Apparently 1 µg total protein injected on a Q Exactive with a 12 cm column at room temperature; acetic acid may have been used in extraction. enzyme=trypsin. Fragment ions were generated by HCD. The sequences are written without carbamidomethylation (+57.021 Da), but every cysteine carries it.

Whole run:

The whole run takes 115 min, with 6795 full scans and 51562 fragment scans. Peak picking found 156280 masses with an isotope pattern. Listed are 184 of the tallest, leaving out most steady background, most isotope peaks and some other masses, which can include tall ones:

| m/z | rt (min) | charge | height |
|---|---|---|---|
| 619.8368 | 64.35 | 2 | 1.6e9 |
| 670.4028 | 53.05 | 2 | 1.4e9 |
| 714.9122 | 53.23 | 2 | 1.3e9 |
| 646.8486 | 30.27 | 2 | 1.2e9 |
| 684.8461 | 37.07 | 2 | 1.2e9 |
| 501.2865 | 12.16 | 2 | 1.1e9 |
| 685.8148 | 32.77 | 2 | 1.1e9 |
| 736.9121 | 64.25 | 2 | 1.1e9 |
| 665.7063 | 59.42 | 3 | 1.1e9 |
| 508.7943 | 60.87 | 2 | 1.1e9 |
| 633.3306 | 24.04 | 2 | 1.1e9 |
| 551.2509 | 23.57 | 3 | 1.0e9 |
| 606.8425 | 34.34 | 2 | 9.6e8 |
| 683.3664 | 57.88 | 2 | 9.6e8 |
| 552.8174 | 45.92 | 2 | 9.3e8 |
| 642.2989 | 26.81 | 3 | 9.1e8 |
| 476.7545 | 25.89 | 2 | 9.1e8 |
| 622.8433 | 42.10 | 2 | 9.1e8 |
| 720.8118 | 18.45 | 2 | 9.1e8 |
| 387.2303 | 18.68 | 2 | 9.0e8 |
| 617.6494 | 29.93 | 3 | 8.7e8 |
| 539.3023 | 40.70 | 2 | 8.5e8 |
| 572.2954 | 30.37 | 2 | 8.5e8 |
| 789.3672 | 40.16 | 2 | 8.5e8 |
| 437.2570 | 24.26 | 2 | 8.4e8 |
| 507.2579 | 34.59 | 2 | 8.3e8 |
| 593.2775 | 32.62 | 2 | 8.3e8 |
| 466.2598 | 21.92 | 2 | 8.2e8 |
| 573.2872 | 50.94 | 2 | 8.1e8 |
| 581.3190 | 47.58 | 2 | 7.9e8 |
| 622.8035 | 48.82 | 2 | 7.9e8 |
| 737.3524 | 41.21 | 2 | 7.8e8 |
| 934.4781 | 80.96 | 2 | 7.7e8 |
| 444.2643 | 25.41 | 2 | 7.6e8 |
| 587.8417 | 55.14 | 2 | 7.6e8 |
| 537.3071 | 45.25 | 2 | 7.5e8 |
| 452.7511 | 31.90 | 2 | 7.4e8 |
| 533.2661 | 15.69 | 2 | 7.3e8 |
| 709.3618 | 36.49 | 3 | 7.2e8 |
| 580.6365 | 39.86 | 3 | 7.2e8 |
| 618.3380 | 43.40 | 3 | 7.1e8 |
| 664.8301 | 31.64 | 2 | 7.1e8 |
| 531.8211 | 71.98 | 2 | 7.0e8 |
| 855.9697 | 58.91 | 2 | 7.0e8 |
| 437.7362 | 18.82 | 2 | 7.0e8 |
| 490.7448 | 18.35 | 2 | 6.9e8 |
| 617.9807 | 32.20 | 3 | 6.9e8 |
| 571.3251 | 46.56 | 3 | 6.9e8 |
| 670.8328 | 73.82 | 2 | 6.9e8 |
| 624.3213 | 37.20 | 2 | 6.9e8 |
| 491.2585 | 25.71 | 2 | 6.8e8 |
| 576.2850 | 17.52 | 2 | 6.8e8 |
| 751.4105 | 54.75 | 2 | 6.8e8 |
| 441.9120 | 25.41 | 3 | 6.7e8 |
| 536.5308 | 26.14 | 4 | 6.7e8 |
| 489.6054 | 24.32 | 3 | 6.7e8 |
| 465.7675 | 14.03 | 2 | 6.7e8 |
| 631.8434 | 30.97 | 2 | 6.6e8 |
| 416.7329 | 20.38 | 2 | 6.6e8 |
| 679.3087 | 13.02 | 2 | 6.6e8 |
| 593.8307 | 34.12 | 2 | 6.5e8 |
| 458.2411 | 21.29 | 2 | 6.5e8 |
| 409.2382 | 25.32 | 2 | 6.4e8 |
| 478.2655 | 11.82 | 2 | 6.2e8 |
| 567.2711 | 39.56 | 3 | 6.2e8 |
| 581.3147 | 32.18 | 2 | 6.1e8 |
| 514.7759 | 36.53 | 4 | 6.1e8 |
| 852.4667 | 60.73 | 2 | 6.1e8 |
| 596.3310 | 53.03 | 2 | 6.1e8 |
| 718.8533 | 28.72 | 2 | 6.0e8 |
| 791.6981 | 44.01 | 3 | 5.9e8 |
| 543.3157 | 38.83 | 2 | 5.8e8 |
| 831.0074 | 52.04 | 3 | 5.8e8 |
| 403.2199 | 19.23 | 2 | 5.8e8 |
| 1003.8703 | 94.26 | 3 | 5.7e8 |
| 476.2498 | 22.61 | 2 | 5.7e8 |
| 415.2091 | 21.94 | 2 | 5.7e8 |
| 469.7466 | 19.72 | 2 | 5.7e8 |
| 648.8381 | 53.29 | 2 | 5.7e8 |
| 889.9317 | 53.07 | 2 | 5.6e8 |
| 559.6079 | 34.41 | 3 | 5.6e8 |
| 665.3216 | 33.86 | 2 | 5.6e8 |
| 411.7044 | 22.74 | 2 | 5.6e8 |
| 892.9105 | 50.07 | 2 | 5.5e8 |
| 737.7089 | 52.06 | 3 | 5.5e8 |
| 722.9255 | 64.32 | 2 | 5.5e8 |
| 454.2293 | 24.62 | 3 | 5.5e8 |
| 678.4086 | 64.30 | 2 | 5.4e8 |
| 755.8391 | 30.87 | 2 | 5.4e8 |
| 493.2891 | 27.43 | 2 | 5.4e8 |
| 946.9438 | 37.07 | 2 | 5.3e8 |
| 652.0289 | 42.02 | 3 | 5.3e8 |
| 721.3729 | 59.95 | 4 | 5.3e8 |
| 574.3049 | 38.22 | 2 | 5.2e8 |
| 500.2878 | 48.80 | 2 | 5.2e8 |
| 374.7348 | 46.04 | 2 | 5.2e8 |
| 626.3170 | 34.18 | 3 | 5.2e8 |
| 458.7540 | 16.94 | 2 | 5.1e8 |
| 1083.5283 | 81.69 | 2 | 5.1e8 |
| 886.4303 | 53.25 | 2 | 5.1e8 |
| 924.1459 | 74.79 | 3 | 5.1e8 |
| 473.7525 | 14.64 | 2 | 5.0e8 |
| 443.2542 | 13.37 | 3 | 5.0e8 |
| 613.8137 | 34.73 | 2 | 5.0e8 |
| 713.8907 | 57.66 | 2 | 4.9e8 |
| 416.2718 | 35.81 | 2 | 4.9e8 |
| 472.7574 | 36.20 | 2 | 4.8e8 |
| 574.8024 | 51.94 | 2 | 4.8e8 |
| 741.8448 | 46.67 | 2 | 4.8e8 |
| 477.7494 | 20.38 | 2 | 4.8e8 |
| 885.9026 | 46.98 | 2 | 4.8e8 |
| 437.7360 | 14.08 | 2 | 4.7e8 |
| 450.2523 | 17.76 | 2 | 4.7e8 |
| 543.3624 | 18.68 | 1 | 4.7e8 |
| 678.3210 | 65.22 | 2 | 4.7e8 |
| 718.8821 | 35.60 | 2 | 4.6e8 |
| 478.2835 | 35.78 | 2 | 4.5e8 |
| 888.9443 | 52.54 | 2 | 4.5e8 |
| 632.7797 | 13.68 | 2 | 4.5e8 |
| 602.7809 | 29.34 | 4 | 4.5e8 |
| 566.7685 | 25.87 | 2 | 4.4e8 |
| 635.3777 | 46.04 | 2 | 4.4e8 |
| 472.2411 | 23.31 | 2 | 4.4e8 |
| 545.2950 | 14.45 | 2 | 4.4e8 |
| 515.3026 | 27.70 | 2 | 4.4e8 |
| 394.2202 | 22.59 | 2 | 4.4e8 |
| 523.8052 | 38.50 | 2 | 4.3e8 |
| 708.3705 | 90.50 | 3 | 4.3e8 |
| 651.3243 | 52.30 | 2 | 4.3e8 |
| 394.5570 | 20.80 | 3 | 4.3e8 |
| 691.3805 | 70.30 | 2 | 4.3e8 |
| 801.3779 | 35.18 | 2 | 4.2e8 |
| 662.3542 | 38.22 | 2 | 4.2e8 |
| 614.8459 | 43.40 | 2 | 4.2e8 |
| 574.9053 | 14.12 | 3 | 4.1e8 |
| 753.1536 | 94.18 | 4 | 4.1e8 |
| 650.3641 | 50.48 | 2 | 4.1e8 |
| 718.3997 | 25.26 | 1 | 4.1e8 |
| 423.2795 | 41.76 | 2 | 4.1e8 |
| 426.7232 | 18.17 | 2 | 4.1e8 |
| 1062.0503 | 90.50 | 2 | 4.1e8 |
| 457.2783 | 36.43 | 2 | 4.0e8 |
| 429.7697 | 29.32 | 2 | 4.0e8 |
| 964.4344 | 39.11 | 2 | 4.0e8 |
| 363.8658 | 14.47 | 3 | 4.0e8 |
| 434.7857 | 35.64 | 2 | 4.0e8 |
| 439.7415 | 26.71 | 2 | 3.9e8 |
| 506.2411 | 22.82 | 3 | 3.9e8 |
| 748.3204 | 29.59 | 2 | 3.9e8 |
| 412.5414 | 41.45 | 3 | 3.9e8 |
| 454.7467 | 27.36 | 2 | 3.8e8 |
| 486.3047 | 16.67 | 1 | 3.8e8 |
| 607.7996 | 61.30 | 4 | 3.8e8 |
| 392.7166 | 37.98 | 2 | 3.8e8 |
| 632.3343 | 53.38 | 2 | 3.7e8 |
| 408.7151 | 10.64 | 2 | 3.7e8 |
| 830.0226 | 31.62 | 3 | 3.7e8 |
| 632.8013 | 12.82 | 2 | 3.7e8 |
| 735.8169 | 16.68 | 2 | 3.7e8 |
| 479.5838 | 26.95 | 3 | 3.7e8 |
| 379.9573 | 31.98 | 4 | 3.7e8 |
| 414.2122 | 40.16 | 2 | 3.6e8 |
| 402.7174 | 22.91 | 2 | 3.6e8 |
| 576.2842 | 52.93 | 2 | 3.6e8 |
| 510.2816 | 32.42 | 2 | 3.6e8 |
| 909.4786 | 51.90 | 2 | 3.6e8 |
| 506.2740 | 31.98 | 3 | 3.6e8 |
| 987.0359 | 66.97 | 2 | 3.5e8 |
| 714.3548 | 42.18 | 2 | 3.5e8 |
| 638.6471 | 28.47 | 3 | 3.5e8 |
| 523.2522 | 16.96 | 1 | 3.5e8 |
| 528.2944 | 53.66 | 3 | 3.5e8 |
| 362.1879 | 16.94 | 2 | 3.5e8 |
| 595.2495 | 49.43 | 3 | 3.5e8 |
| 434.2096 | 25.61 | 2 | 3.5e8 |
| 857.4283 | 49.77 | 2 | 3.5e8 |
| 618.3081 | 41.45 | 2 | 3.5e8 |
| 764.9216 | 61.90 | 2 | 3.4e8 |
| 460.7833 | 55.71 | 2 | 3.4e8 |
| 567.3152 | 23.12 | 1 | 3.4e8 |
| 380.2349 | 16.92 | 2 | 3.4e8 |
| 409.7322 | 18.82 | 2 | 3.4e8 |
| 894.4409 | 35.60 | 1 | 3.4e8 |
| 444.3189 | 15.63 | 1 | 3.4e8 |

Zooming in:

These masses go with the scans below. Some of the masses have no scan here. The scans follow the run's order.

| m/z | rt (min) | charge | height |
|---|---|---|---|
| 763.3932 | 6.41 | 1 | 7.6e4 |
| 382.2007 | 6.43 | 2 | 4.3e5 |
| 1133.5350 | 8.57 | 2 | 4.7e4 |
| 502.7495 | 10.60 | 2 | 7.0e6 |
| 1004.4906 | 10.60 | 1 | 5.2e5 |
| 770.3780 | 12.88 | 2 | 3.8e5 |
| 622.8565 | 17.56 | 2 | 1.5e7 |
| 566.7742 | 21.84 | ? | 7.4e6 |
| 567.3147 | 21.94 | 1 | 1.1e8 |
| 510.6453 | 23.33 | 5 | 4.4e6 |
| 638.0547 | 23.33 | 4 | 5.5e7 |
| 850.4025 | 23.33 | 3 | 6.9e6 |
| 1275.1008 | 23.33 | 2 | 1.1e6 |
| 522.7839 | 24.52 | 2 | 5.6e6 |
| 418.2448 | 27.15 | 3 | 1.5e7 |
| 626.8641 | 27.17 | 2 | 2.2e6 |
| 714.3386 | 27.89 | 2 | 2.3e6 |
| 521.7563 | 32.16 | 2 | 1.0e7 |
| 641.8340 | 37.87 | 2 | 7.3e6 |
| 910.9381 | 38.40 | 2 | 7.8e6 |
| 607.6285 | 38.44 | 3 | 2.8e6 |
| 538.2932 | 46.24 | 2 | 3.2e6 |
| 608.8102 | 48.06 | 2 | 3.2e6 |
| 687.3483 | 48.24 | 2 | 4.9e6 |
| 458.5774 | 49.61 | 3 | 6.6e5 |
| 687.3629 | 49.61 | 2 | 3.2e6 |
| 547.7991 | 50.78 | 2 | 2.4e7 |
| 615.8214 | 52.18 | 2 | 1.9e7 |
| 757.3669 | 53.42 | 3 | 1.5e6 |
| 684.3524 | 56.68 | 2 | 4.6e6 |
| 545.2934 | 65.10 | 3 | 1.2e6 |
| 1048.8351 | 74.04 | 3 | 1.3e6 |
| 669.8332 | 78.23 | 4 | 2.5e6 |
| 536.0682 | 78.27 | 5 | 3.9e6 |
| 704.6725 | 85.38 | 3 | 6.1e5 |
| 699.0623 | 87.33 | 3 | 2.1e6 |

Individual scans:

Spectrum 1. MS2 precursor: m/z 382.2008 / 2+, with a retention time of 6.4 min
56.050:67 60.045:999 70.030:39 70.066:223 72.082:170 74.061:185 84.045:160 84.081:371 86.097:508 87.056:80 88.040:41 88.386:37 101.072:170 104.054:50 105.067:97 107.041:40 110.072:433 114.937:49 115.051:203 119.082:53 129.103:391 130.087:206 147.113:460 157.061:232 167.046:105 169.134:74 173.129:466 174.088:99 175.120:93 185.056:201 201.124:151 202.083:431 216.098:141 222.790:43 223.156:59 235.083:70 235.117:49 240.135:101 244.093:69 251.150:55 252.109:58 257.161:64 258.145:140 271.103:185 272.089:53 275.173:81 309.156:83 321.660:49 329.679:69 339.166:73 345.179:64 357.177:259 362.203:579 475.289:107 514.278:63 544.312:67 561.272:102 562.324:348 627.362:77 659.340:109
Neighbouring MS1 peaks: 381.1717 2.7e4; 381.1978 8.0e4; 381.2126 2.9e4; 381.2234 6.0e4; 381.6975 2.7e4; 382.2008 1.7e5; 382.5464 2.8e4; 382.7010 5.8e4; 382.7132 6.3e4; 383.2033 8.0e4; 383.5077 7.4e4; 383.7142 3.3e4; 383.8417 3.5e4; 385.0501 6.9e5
Shortlist:
1. SNSLSQK, very strong, 99%
Fragment annotation:
a1 60.045
y3 362.203
immonium L/I 86.097
SL-CO internal 173.129
y1 147.113
b2 202.083
y1-H2O 129.103
immonium K-NH3 84.081
y5 562.324
y1-NH3 130.087
b2-NH3 185.056
b3-H2O 271.103
immonium Q 101.072
immonium Q-NH3 84.045
SL internal 201.124
SQ internal 216.098
y2-NH3 258.145
y6-NH3 659.340
y4 475.289
a2 174.088
y2 275.173
immonium N 87.056
y6-H2O++ 329.679
y5-H2O 544.312
y3-NH3 345.179
y2-H2O 257.161
b3-NH3 272.089

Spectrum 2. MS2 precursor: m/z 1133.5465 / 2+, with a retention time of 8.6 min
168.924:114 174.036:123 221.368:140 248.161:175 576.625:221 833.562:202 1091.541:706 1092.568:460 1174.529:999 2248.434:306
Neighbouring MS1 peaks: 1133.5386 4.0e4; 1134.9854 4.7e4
Shortlist: unidentified

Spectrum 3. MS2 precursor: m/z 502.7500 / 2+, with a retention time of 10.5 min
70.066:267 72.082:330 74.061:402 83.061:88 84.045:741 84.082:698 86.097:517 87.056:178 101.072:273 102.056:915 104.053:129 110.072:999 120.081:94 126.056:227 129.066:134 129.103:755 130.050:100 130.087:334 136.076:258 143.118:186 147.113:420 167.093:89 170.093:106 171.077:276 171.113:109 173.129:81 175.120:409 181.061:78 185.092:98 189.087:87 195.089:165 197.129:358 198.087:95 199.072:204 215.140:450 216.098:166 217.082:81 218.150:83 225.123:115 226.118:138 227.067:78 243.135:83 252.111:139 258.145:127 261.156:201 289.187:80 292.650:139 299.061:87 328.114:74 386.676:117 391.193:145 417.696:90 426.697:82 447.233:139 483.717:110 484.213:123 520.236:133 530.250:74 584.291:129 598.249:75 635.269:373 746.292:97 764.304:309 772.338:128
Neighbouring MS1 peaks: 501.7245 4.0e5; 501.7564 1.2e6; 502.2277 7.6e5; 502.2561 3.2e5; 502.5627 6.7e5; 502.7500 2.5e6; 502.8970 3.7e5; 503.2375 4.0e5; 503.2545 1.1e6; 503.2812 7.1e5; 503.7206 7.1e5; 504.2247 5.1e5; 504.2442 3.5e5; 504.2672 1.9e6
Shortlist:
1. TNEEIEAAK, very strong, 99%
Fragment annotation:
immonium E 102.056
y1-H2O 129.103
immonium E-H2O 84.045
immonium K-NH3 84.082
immonium L/I 86.097
y1 147.113
a1 74.061
y1-NH3 130.087
b2-NH3 199.072
immonium N 87.056
b2 216.098
b2-H2O 198.087
y2 218.150
y3 289.187
b3-NH3 328.114

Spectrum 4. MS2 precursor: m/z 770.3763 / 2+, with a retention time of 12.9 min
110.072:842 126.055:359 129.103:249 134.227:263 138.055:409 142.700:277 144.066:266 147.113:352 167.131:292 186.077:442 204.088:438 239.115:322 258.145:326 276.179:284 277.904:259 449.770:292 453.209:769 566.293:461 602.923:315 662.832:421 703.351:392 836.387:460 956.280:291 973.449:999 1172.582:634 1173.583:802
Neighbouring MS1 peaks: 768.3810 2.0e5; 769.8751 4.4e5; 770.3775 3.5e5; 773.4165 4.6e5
Shortlist:
1. VDTHIHAASSMNQK isolated at M+1, strong, 90%
Fragment annotation:
y9 973.449
immonium H 110.072
b4 453.209
b5 566.293
y8 836.387
y12++ 662.832
b6 703.351
y1 147.113
y2-NH3 258.145
TH internal 239.115
y1-H2O 129.103

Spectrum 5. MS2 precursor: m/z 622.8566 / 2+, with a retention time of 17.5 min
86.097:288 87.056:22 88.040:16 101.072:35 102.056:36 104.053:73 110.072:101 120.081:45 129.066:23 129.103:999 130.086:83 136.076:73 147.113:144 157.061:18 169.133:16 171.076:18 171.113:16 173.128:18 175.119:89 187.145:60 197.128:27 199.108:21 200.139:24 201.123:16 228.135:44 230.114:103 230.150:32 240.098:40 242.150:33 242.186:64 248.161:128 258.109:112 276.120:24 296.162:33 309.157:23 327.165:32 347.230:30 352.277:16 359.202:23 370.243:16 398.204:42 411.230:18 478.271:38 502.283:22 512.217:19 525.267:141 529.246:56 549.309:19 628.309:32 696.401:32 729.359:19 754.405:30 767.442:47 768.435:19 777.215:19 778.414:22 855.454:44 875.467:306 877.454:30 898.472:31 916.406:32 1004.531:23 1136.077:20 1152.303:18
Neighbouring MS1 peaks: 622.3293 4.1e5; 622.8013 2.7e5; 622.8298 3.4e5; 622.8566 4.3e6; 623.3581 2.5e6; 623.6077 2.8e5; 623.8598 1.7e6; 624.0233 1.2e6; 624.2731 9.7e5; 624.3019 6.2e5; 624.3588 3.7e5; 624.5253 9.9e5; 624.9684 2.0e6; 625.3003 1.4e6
Shortlist:
1. AGLKPTQAMVTK, very strong, 99%
Fragment annotation:
y1-H2O 129.103
y8 875.467
immonium L/I 86.097
y1 147.113
y2 248.161
y1-NH3 130.086
immonium M 104.053
PTQAM internal 529.246
b8 767.442
PTQA internal 398.204
y4 478.271
a2 101.072
b3 242.150
PTQAMV internal 628.309
b7 696.401
y2-H2O 230.150
PTQ internal 327.165
b9 898.472
y3 347.230
PTQ-H2O internal 309.157
b2 129.066
y7 778.414
y9++ 502.283
y5 549.309
b4 370.243

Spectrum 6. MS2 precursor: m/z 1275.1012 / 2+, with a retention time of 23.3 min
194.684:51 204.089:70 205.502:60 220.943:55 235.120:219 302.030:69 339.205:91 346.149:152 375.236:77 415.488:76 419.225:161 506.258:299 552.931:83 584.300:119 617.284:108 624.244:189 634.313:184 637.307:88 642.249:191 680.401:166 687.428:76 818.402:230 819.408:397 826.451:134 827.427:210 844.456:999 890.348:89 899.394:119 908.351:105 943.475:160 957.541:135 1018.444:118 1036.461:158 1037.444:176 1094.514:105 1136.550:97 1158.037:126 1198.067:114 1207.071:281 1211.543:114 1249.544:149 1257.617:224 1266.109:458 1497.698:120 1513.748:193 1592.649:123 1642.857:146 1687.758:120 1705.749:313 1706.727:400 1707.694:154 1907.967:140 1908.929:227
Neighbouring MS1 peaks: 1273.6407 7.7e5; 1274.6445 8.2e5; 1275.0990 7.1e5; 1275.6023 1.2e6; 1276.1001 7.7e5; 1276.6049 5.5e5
Shortlist:
1. HPEYDHEKPDQSEIPLQSGTNK, strong, 90%
Fragment annotation:
y8 844.456
parent-H2O++ 1266.109
b14 1705.749
y5 506.258
b2 235.120
y8-NH3 827.427
y14 1513.748
b5 642.249
b5-H2O 624.244
y6 634.313
y4 419.225
b8 1036.461
b3-H2O 346.149
y17 1907.967
y9 957.541
y8-H2O 826.451
y20++ 1158.037
b13 1592.649
b14-H2O 1687.758
b8-H2O 1018.444
y21-NH3++ 1198.067
y6-NH3 617.284
b7 908.351
b19++ 1094.514
PLQ internal 339.205
b7-H2O 890.348

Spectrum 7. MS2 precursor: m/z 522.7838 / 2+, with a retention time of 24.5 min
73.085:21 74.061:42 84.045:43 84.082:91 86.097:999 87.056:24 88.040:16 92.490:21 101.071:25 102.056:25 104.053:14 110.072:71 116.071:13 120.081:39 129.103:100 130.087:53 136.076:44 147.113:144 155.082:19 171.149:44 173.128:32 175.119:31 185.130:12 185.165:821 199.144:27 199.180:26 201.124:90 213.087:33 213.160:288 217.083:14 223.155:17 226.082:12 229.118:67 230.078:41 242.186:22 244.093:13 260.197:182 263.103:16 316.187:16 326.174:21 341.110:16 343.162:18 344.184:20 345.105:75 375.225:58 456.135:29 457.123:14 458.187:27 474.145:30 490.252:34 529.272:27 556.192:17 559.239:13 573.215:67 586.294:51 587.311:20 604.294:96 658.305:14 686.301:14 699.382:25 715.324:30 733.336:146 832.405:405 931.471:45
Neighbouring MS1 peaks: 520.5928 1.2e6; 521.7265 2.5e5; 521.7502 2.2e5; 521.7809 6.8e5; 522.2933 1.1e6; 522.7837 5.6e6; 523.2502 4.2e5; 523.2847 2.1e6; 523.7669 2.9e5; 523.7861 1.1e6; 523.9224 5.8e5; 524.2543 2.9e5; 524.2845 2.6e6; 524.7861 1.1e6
Shortlist:
1. LVVENDDLK, very strong, 99%
Fragment annotation:
immonium L/I 86.097
a2 185.165
y7 832.405
b2 213.160
y2 260.197
y6 733.336
y1 147.113
y1-H2O 129.103
y5 604.294
immonium K-NH3 84.082
VE-CO internal 201.124
NDD internal 345.105
VE internal 229.118
y3 375.225
y1-NH3 130.087
y8 931.471
VV-CO internal 171.149
immonium E-H2O 84.045
ND internal 230.078
y4 490.252
y6-H2O 715.324
ENDD internal 474.145
VEND internal 458.187
VV internal 199.144
immonium E 102.056
immonium N 87.056
y2-H2O 242.186
VEN internal 343.162
immonium D 88.040
EN internal 244.093
EN-H2O internal 226.082

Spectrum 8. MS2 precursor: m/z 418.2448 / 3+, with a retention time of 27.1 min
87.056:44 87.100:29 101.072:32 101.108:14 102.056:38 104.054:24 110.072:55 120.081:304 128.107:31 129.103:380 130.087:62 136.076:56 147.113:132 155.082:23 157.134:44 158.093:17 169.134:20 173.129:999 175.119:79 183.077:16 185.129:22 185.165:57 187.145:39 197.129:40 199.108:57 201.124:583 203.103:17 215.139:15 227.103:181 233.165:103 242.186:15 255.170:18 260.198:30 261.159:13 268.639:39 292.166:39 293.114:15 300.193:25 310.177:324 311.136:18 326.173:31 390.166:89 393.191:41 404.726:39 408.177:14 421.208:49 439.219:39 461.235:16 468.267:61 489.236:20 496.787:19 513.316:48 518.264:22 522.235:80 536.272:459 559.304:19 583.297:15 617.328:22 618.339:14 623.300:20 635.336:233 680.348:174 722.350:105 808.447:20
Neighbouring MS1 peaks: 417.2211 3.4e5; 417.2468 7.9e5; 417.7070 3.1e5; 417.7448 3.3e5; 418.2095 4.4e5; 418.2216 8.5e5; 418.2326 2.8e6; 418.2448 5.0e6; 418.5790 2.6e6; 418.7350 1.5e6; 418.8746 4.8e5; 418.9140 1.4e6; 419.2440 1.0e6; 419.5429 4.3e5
Shortlist:
1. FIAIKPDGVHR, strong, 85%
2. none of these, very weak, 15%
Fragment annotation:
immonium F 120.081
y6 680.348
a2 233.165
y1 175.119
y4 468.267
immonium H 110.072
y7++ 404.726
y7 808.447
y9++ 496.787
y1-NH3 158.093
y5 583.297
immonium K 101.108
b2 261.159

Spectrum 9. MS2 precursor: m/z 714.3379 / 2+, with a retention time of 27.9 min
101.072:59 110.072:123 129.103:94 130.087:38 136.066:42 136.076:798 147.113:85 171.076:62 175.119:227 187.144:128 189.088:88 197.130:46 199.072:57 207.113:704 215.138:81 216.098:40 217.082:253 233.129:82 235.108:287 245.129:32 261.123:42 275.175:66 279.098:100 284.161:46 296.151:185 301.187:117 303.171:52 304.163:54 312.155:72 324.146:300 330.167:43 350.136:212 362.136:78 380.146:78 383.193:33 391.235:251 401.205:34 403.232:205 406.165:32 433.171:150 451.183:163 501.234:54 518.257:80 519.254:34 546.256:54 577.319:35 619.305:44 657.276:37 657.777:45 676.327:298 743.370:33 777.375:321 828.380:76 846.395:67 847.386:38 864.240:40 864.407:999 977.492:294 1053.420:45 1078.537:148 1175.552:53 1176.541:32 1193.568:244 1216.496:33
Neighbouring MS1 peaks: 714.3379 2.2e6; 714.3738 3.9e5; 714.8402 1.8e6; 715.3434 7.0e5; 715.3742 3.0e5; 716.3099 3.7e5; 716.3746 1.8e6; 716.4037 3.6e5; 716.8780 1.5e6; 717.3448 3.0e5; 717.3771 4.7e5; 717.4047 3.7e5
Shortlist:
1. AYDTLSTGTDVER, very strong, 99%
Fragment annotation:
y8 864.407
immonium Y 136.076
a2 207.113
y7 777.375
y6 676.327
y9 977.492
b2 235.108
DT internal 217.082
y11 1193.568
y1 175.119
b3 350.136
y3 403.232
b4 451.183
b4-H2O 433.171
y10 1078.537
TL-CO internal 187.144
YD internal 279.098
ST internal 189.088
TL internal 215.138
y4 518.257
YDT internal 380.146
YDT-H2O internal 362.136
DTL-H2O internal 312.155
y8-H2O 846.395
ST-H2O internal 171.076
DT-H2O internal 199.072
y2 304.163
b5-H2O 546.256
y4-NH3 501.234
y11-H2O 1175.552
TL-H2O internal 197.130
y5 619.305
DTL internal 330.167
y8-NH3 847.386
y11-NH3 1176.541

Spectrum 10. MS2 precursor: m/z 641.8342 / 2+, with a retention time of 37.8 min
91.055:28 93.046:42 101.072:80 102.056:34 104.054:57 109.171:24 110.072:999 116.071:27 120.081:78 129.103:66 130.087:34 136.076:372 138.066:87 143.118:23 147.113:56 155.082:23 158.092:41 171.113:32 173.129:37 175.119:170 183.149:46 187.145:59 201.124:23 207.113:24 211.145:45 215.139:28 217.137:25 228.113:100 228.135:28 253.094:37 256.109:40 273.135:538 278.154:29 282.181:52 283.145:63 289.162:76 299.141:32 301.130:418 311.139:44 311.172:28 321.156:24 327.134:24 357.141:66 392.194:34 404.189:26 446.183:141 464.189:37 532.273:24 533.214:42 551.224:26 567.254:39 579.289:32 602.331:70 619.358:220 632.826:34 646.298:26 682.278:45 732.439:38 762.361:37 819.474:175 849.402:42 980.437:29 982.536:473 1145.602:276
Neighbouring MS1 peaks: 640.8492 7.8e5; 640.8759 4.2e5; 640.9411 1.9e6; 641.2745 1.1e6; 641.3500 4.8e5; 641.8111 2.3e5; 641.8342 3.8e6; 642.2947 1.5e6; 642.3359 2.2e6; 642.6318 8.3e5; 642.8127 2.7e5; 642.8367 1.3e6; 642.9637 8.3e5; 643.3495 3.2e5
Shortlist:
1. HYYSIPIAYR, very strong, 99%
Fragment annotation:
immonium H 110.072
a2 273.135
y8 982.536
b2 301.130
immonium Y 136.076
y9 1145.602
y5 619.358
y7 819.474
y1 175.119
b3-H2O 446.183
y5-NH3 602.331
PIA internal 282.181
IP-CO internal 183.149
IP internal 211.145
b4-H2O 533.214
y1-NH3 158.092
y6 732.439
b3 464.189
SI-CO internal 173.129
y3-NH3 392.194
parent-H2O++ 632.826
YY-CO internal 299.141
b4 551.224
b5-H2O 646.298
y2-NH3 321.156
YY internal 327.134
SI internal 201.124

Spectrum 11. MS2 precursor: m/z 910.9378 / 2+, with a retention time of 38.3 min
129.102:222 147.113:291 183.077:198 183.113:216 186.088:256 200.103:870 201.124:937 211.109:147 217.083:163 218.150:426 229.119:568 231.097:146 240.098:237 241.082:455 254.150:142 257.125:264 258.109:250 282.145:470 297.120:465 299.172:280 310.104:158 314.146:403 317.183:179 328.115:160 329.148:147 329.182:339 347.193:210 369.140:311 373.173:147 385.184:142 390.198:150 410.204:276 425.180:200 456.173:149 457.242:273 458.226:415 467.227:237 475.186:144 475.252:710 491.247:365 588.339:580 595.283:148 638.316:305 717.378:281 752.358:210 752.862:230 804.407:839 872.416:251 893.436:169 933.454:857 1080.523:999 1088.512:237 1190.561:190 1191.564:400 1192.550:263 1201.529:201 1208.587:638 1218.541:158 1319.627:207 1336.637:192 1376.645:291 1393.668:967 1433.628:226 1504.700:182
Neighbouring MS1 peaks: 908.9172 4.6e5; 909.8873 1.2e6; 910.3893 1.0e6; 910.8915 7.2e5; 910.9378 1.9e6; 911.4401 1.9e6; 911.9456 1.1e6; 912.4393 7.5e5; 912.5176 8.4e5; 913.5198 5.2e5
Shortlist:
1. EVAQGQQFESEIQEAK, very strong, 99%
Fragment annotation:
y9 1080.523
y12 1393.668
a2 201.124
AQ internal 200.103
y8 933.454
y7 804.407
y4 475.252
y10 1208.587
y5 588.339
b2 229.119
b3-H2O 282.145
y2 218.150
y4-NH3 458.226
QGQ internal 314.146
y10-NH3 1191.564
y3-H2O 329.182
y12-NH3 1376.645
y1 147.113
y6 717.378
VAQ internal 299.172
b4-H2O 410.204
y4-H2O 457.242
QQ internal 257.125
QG internal 186.088
QE internal 258.109
QE-H2O internal 240.098
y8++ 467.227
y13-H2O++ isotope 752.862
y1-H2O 129.102
y3 347.193
y13-H2O++ 752.358
y11 1336.637
y10-H2O 1190.561
y13-NH3 1504.700
ES internal 217.083
b6-H2O 595.283
QEA internal 329.148
b2-H2O 211.109
AQGQ internal 385.184
Apparently also in the isolation window: EEQSEENTSFFTNEK, charge 2, m/z 909.89; its peaks: y3 390.198, y4 491.247, y5 638.316, y7 872.416

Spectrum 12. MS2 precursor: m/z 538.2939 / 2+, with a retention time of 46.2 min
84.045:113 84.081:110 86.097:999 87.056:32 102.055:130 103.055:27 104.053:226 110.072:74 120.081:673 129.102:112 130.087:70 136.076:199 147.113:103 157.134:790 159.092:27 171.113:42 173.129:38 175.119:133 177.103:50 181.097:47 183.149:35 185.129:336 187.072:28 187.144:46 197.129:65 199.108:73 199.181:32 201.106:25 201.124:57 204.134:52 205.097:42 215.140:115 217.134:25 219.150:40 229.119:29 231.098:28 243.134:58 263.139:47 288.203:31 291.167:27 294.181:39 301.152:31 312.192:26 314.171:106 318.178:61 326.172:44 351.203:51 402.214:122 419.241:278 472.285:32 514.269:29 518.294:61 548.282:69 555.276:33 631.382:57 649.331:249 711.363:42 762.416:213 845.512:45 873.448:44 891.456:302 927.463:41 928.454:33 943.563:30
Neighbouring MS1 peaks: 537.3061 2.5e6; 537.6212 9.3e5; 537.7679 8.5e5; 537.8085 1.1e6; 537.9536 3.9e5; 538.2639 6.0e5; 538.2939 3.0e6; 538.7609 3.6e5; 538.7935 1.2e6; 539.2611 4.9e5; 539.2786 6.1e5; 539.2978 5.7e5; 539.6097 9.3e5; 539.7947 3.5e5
Shortlist:
1. AIELTEPFR, very strong, 99%
Fragment annotation:
immonium L/I 86.097
a2 157.134
immonium F 120.081
b2 185.129
y7 891.456
y3 419.241
y5 649.331
y6 762.416
y1 175.119
immonium E 102.055
y3-NH3 402.214
LT internal 215.140
immonium E-H2O 84.045
b3 314.171
y4 548.282
LT-H2O internal 197.129
IE internal 243.134
LT-CO internal 187.144
y7-H2O 873.448
TE internal 231.098
Apparently also in the isolation window: MPTILSINGK, charge 2, m/z 537.31; its peaks: y1 147.113, y2 204.134, y3 318.178, y5 518.294, y6 631.382, y8 845.512

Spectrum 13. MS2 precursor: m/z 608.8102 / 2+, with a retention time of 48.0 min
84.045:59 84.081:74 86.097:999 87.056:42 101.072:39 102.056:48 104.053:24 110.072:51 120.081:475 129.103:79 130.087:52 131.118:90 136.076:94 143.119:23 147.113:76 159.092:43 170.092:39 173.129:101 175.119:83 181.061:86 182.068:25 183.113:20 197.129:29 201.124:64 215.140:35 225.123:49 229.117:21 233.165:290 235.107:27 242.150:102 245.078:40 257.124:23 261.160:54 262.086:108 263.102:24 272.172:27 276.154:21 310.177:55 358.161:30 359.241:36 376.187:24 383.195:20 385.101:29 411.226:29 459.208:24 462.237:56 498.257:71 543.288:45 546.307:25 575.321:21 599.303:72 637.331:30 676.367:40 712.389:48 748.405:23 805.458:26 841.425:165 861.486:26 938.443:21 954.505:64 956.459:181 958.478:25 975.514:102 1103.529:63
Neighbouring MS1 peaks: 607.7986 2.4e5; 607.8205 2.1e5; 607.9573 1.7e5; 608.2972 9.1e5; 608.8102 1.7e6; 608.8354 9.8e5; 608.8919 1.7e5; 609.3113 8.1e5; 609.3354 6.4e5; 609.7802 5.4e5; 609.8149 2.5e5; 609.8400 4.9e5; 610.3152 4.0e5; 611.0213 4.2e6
Shortlist:
1. LFDELTSTYK, very strong, 99%
Fragment annotation:
immonium L/I 86.097
immonium F 120.081
a2 233.165
y8 956.459
y7 841.425
immonium Y 136.076
y1-H2O 129.103
y1 147.113
immonium K-NH3 84.081
y5 599.303
y4 498.257
y9 1103.529
immonium E-H2O 84.045
y2 310.177
b2 261.160
y1-NH3 130.087
y6 712.389
immonium E 102.056
DE internal 245.078
LT internal 215.140
DEL internal 358.161
LT-H2O internal 197.129
y3 411.226
FD-CO internal 235.107
FD internal 263.102
b3 376.187
DELT internal 459.208
y8-H2O 938.443
Apparently also in the isolation window: IQAEVTLWEK, charge 2, m/z 608.83; its peaks: b2 242.150, y2 276.154, y3 462.237, y4 575.321, y5 676.367, y8 975.514

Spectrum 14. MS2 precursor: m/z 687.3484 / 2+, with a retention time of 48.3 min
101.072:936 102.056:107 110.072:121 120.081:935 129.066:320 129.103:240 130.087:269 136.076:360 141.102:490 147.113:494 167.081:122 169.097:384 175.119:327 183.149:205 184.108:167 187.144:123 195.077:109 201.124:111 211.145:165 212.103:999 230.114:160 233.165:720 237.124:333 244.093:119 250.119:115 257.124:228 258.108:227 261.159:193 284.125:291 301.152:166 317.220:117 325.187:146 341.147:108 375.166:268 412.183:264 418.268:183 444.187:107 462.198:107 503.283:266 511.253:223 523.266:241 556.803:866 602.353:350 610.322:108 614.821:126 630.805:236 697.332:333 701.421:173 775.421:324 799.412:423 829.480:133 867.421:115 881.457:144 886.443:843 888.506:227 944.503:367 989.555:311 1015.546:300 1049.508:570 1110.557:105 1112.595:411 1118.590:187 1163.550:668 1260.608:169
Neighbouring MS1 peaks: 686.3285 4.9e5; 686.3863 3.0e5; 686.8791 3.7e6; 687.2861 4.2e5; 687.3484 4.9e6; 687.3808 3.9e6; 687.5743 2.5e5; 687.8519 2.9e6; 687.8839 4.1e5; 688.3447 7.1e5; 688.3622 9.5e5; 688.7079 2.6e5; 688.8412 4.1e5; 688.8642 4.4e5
Shortlist:
1. IPNYSIYSNFR, very strong, 99%
Fragment annotation:
immonium F 120.081
y7 886.443
y9 1163.550
y8 1049.508
y6 799.412
immonium Y 136.076
y1 175.119
PNY internal 375.166
y4 523.266
y10++ 630.805
a2 183.149
y10 1260.608
b2 211.145
b3 325.187
PNYS internal 462.198
Apparently also in the isolation window: IFPADQVVGEAVK, charge 2, m/z 686.88; its peaks: y1 147.113, b2 261.159, y3 317.220, y5 503.283, y6 602.353, y7 701.421, y8 829.480, y9 944.503, y10 1015.546, y11 1112.595

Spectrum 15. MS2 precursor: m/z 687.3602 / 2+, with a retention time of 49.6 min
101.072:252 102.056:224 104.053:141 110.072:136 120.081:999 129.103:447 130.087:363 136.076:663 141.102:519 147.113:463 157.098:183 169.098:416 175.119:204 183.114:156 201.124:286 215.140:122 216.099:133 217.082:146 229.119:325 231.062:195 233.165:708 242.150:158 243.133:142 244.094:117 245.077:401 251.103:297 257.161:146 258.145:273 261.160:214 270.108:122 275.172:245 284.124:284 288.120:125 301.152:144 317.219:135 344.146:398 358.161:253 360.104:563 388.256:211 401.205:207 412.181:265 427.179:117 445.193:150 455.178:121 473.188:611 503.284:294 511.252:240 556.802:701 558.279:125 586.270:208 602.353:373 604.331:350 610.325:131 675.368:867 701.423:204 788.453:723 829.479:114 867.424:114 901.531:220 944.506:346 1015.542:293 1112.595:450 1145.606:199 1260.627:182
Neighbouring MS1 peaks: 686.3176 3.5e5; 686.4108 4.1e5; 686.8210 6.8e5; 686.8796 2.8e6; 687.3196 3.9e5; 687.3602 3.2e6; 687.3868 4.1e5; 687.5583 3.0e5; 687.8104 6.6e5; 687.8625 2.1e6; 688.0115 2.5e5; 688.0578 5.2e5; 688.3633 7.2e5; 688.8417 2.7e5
Shortlist:
1. IDDELIASELQK, strong, 90%
Fragment annotation:
y6 675.368
y7 788.453
b4 473.188
DDE internal 360.104
y1 147.113
y1-H2O 129.103
b3 344.146
y1-NH3 130.087
y5 604.331
b2 229.119
a2 201.124
y2-NH3 258.145
DEL internal 358.161
immonium Q 101.072
y2 275.172
immonium E 102.056
y8 901.531
y3 388.256
b5 586.270
IASE internal 401.205
y10 1145.606
y11 1260.627
a4 445.193
y2-H2O 257.161
a5 558.279
ASE internal 288.120
ASE-H2O internal 270.108
b4-H2O 455.178
Apparently also in the isolation window: IFPADQVVGEAVK, charge 2, m/z 686.88; its peaks: b2 261.160, y3 317.219, y5 503.284, y6 602.353, y7 701.423, y8 829.479, y9 944.506, y10 1015.542, y11 1112.595

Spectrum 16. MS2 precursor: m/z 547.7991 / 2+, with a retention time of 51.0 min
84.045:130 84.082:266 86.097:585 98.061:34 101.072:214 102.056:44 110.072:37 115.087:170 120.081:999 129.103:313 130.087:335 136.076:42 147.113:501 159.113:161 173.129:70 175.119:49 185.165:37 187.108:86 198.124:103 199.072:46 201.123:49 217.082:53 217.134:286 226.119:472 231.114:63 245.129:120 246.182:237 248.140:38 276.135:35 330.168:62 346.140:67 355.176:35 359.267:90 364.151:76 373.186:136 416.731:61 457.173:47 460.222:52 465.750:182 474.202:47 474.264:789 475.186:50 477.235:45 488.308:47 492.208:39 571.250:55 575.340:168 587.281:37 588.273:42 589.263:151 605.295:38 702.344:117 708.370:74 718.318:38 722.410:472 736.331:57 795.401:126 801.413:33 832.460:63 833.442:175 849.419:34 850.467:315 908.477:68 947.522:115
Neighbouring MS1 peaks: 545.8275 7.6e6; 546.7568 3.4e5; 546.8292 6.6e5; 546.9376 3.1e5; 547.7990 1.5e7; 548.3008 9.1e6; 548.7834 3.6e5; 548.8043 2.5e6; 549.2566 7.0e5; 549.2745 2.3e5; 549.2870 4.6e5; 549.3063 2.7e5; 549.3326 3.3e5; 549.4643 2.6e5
Shortlist:
1. FPQFSEIVK, very strong, 99%
Fragment annotation:
immonium F 120.081
y8++ 474.264
immonium L/I 86.097
y1 147.113
PQ internal 226.119
y6 722.410
y1-NH3 130.087
y7 850.467
y1-H2O 129.103
a2 217.134
immonium K-NH3 84.082
y2 246.182
immonium Q 101.072
y8-NH3++ 465.750
y7-NH3 833.442
y5 575.340
PQFSE internal 589.263
b3 373.186
immonium E-H2O 84.045
b2 245.129
PQFSEI internal 702.344
y8 947.522
PQ-CO internal 198.124
y3 359.267
FSE internal 364.151
FSE-H2O internal 346.140
y7-H2O 832.460
SEI internal 330.168
y7-H2O++ 416.731
b6 736.331
SE internal 217.082
PQFS internal 460.222
y4 488.308
SE-H2O internal 199.072
FSEI internal 477.235
immonium E 102.056
QFSE internal 492.208
b6-H2O 718.318
QF-CO internal 248.140
b3-H2O 355.176
QF internal 276.135
b7 849.419

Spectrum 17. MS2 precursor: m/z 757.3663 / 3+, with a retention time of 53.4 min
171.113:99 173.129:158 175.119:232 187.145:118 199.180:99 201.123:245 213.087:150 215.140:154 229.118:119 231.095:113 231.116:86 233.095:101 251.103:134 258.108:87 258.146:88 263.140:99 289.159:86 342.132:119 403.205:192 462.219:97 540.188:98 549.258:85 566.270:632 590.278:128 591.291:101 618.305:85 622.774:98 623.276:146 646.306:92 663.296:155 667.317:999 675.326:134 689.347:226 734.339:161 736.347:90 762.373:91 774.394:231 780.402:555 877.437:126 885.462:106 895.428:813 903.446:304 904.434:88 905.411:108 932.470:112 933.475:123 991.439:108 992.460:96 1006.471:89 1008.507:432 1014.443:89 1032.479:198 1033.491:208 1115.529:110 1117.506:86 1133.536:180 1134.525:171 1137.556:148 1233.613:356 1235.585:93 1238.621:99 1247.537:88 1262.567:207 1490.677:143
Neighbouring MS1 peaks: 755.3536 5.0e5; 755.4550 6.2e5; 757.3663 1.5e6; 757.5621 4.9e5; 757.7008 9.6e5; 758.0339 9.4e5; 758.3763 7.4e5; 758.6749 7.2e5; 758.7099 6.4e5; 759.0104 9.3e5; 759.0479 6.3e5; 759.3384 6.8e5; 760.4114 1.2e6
Shortlist:
1. KPGMGFGVEETELDLTYNNR, very strong, 99%
Fragment annotation:
y5 667.317
y7 895.428
y4 566.270
y6 780.402
y8 1008.507
b9 903.446
VE-CO internal 201.123
y1 175.119
b8 774.394
b10 isotope 1033.491
b12 1262.567
b10 1032.479
y3 403.205
b11 1133.536
LT internal 215.140
y9 1137.556
b12-NH3++ 623.276
b14 1490.677
b7 675.326
VE internal 229.118
LT-CO internal 187.145
b11-H2O 1115.529
y10 1238.621
b12-H2O++ 622.774
y18-NH3++ 1014.443
y2 289.159
b6 618.305

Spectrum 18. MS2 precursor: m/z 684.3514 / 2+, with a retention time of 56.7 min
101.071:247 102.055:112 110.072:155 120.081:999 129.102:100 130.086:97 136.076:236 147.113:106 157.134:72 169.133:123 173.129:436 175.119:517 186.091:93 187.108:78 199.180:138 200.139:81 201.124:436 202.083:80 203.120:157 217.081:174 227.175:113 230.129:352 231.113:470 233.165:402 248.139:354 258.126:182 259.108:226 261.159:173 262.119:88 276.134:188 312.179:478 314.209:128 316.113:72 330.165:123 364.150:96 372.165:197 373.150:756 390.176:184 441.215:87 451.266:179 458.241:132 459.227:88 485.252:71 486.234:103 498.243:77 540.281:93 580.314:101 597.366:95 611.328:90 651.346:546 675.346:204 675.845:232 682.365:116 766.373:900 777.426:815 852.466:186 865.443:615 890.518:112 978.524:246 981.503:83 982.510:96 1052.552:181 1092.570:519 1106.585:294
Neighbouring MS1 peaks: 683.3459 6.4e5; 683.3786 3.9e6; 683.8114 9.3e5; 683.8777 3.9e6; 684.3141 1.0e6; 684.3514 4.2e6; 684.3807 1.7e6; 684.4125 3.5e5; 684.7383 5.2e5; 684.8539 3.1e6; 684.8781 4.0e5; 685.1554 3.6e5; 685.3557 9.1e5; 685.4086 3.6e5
Shortlist:
1. QFNLVDAEYLR, very strong, 99%
Fragment annotation:
immonium F 120.081
y6 766.373
b3-NH3 373.150
y7 865.443
y5 651.346
y9 1092.570
y1 175.119
a2 248.139
a1 101.071
y8 978.524
immonium Y 136.076
parent-NH3++ 675.845
b2-NH3 259.108
parent-H2O++ 675.346
b3-H2O 372.165
b2 276.134
b3 390.176
b2-H2O 258.126
y3 451.266
immonium E 102.055
b4-NH3 486.234
y4 580.314
AEY internal 364.150
FN internal 262.119
DAE internal 316.113
b4-H2O 485.252

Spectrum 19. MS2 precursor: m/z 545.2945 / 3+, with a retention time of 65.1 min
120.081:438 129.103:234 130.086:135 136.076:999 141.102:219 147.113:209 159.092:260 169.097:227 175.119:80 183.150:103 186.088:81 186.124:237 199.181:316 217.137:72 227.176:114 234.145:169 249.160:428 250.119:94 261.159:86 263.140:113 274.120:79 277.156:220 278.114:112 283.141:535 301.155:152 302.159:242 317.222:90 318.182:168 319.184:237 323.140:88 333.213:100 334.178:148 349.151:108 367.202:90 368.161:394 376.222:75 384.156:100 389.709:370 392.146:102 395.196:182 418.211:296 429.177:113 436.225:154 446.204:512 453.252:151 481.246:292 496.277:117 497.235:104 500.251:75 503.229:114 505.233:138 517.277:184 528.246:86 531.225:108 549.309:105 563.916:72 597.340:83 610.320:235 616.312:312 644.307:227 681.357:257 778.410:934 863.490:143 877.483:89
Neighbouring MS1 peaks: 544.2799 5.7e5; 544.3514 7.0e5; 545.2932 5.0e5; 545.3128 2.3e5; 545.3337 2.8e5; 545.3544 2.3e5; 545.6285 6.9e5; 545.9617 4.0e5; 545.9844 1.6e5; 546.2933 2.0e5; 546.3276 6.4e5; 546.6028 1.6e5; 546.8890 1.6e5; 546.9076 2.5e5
Shortlist:
1. YIFGYIVPANYVSK, very strong, 99%
Fragment annotation:
immonium Y 136.076
y7 778.410
PAN internal 283.141
PANY internal 446.204
immonium F 120.081
a2 249.160
FGY internal 368.161
y7++ 389.709
a5 616.312
b4 481.246
y6 681.357
y5 610.320
y1-H2O 129.103
b5 644.307
b2 277.156
y1 147.113
y2 234.145
IFG internal 318.182
a4 453.252
GYI internal 334.178
y1-NH3 130.086
y4 496.277
ANY internal 349.151
y3 333.213
y8 877.483
YIV internal 376.222

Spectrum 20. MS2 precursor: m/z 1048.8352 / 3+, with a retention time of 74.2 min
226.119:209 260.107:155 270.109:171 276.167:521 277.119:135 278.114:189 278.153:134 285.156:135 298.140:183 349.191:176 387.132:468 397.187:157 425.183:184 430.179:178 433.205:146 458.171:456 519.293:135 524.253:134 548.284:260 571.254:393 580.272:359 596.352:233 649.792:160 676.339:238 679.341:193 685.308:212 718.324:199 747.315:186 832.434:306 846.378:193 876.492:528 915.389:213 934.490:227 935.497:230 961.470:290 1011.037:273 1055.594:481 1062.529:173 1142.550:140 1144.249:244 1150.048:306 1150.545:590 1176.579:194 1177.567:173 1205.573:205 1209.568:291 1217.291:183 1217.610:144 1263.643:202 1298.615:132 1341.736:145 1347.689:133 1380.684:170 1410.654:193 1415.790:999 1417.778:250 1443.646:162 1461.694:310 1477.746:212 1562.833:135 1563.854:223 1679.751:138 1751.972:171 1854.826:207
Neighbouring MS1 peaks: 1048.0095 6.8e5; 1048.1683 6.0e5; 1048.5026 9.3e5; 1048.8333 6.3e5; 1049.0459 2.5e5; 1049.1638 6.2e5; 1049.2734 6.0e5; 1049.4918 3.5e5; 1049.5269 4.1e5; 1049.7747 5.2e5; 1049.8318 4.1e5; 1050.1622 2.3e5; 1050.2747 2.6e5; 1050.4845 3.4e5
Shortlist:
1. GYGFVDFESPQAAAAAVDGLNTEGVQAQMAK isolated at M+2, strong, 90%
Fragment annotation:
y11-NH3++ 580.272
y14 1461.694
y8 832.434
y9 961.470
y5 548.284
y6 676.339
b8 915.389
y11 1176.579
b3 278.114
b4 425.183
y3 349.191
y10 1062.529
a4 397.187
b3-H2O 260.107
GLN internal 285.156
b5 524.253

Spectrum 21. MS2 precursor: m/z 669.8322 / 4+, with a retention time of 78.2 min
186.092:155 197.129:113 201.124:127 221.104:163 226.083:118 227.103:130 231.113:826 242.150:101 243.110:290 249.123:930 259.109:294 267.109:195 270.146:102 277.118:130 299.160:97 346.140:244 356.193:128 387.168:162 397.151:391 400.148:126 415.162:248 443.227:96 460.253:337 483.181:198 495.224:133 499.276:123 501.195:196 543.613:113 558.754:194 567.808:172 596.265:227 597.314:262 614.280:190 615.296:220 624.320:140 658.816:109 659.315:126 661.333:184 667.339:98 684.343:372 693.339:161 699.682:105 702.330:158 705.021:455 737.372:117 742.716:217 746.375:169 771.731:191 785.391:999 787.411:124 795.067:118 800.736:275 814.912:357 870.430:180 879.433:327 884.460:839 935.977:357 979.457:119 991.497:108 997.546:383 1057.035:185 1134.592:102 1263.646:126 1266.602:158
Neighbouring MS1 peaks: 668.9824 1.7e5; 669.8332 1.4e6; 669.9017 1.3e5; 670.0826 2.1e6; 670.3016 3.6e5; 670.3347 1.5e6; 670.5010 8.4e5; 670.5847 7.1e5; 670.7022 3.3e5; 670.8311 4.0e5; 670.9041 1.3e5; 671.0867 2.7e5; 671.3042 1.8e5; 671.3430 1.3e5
Shortlist:
1. EFSSINQIEHEVEHLVTSHGLDR, very strong, 99%
Fragment annotation:
y7 785.391
a2 249.123
y8 884.460
y18+++ 705.021
y9 997.546
y6 684.343
y14++ 814.912
y16++ 935.977
y4 460.253
y15++ 879.433
b2-H2O 259.109
NQ internal 243.110
y21+++ 800.736
y5 597.314
b3-H2O 346.140
y19+++ 742.716
EH internal 267.109
y20+++ 771.731
y18++ 1057.035
y15-H2O++ 870.430
y10++ 567.808
y16+++ 624.320
EHEV internal 495.224
b2 277.118
INQ internal 356.193
SI internal 201.124
y11 1263.646
y9++ 499.276
y13-H2O++ 737.372
y14+++ 543.613
y17-NH3++ 991.497
QI internal 242.150
y5++ 299.160
y4-NH3 443.227

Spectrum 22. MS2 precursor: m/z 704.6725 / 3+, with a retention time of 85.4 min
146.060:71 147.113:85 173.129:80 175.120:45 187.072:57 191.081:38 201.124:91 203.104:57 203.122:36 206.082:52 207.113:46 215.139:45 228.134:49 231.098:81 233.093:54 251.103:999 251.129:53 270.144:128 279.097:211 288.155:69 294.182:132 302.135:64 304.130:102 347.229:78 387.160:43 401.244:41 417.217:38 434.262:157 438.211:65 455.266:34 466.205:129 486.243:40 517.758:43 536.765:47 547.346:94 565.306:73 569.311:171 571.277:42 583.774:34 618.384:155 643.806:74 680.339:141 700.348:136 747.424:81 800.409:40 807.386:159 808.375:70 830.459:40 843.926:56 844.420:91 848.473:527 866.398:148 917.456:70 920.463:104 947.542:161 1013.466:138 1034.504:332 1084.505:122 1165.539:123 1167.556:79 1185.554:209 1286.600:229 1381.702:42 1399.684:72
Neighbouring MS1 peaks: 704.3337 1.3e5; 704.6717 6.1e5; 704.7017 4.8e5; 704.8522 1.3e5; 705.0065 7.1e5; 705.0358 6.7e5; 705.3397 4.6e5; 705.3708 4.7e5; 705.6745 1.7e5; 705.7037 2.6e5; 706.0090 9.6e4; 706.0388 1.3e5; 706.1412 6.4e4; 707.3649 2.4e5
Shortlist:
1. DYFSSLLTTAFADDRDFK, very strong, 99%
Fragment annotation:
a2 251.103
y11 1286.600
b2 279.097
y10 1185.554
y7 866.398
y5 680.339
y8 1013.466
y12++ 700.348
y2 294.182
SSL-H2O internal 270.144
y9 1084.505
SL internal 201.124
y15++ isotope 844.420
y1 147.113
SL-CO internal 173.129
y10-H2O 1167.556
y11++ 643.806
y4 565.306
y12 1399.684
y16++ 917.456
SSL internal 288.155
TT internal 203.104
y15++ 843.926
LT internal 215.139
DDR internal 387.160
y14++ 800.409
Apparently also in the isolation window: ADAAHPPFINMVTEAISSIK, charge 3, m/z 704.70; its peaks: b2 187.072, y3 347.229, y4 434.262, b5 466.205, y5 547.346, y6 618.384, y7 747.424, y8 848.473, b9 920.463, y9 947.542, b10 1034.504, b11 1165.539

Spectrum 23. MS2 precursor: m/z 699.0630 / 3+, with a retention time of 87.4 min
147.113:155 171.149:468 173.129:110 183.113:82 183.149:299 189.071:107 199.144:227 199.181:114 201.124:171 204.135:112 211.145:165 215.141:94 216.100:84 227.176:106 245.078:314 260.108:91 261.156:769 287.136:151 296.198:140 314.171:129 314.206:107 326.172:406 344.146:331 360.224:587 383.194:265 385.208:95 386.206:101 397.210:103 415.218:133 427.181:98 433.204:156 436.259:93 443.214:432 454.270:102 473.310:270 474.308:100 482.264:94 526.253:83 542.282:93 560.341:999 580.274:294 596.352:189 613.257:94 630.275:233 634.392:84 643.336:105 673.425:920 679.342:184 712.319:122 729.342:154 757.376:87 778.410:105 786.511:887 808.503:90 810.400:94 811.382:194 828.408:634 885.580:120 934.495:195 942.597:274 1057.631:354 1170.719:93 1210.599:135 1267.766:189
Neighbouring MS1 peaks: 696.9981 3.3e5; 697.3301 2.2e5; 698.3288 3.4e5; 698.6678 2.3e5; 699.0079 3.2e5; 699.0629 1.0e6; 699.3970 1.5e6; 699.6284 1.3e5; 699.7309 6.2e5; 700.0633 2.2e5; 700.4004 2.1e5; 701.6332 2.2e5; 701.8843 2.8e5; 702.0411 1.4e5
Shortlist:
1. VVDEVTNAPLDGVLLSLVGGK, very strong, 99%
Fragment annotation:
y6 560.341
y7 673.425
y8 786.511
y3 261.156
b8 828.408
y4 360.224
a2 171.149
b4 443.214
PLD internal 326.172
y11 1057.631
VDE internal 344.146
DE internal 245.078
PL-CO internal 183.149
y10 942.597
y5 473.310
PLDG internal 383.194
b2 199.144
b8-NH3 811.382
y13 1267.766
VT internal 201.124
PL internal 211.145
y1 147.113
TNA internal 287.136
LLS-H2O internal 296.198
b12 1210.599
a4 415.218
b3 314.171
y9 885.580
LL-CO internal 199.181
y2 204.135
VT-CO internal 173.129
LLS internal 314.206
LL internal 227.176
b6 643.336
APLD internal 397.210
VTNA internal 386.206
LDGV internal 385.208
PLDGV internal 482.264
b8-H2O 810.400
y12 1170.719
b5 542.282
b7 757.376
y13++ 634.392
TN internal 216.100
VT-H2O internal 183.113

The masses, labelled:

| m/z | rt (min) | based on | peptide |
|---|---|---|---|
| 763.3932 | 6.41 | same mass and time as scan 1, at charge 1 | SNSLSQK |
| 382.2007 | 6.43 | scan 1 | SNSLSQK |
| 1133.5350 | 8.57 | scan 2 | not assigned |
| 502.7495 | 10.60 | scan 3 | TNEEIEAAK |
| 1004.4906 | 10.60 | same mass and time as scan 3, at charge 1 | TNEEIEAAK |
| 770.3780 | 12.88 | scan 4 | VDTHIHAASSMNQK isolated at M+1 |
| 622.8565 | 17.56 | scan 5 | AGLKPTQAMVTK |
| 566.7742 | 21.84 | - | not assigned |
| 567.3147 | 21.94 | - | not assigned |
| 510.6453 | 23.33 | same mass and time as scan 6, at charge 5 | HPEYDHEKPDQSEIPLQSGTNK |
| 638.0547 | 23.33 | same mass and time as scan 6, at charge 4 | HPEYDHEKPDQSEIPLQSGTNK |
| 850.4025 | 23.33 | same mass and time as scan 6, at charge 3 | HPEYDHEKPDQSEIPLQSGTNK |
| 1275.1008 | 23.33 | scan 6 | HPEYDHEKPDQSEIPLQSGTNK |
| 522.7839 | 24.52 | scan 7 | LVVENDDLK |
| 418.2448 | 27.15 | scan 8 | FIAIKPDGVHR |
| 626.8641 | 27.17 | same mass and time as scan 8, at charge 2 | FIAIKPDGVHR |
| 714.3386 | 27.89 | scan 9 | AYDTLSTGTDVER |
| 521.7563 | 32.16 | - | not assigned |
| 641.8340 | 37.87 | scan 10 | HYYSIPIAYR |
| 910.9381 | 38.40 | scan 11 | EVAQGQQFESEIQEAK |
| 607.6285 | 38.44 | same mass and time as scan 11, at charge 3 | EVAQGQQFESEIQEAK |
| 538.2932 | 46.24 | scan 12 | AIELTEPFR |
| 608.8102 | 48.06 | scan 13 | LFDELTSTYK |
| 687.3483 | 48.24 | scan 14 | IPNYSIYSNFR |
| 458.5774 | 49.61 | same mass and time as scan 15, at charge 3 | IDDELIASELQK |
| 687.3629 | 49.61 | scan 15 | IDDELIASELQK |
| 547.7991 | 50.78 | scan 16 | FPQFSEIVK |
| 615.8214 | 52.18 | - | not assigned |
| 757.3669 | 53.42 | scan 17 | KPGMGFGVEETELDLTYNNR |
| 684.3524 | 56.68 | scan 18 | QFNLVDAEYLR |
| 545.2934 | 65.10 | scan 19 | YIFGYIVPANYVSK |
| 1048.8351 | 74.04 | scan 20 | GYGFVDFESPQAAAAAVDGLNTEGVQAQMAK isolated at M+2 |
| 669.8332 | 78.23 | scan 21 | EFSSINQIEHEVEHLVTSHGLDR |
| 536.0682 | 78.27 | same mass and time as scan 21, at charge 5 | EFSSINQIEHEVEHLVTSHGLDR |
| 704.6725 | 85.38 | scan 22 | DYFSSLLTTAFADDRDFK |
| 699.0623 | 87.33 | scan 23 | VVDEVTNAPLDGVLLSLVGGK |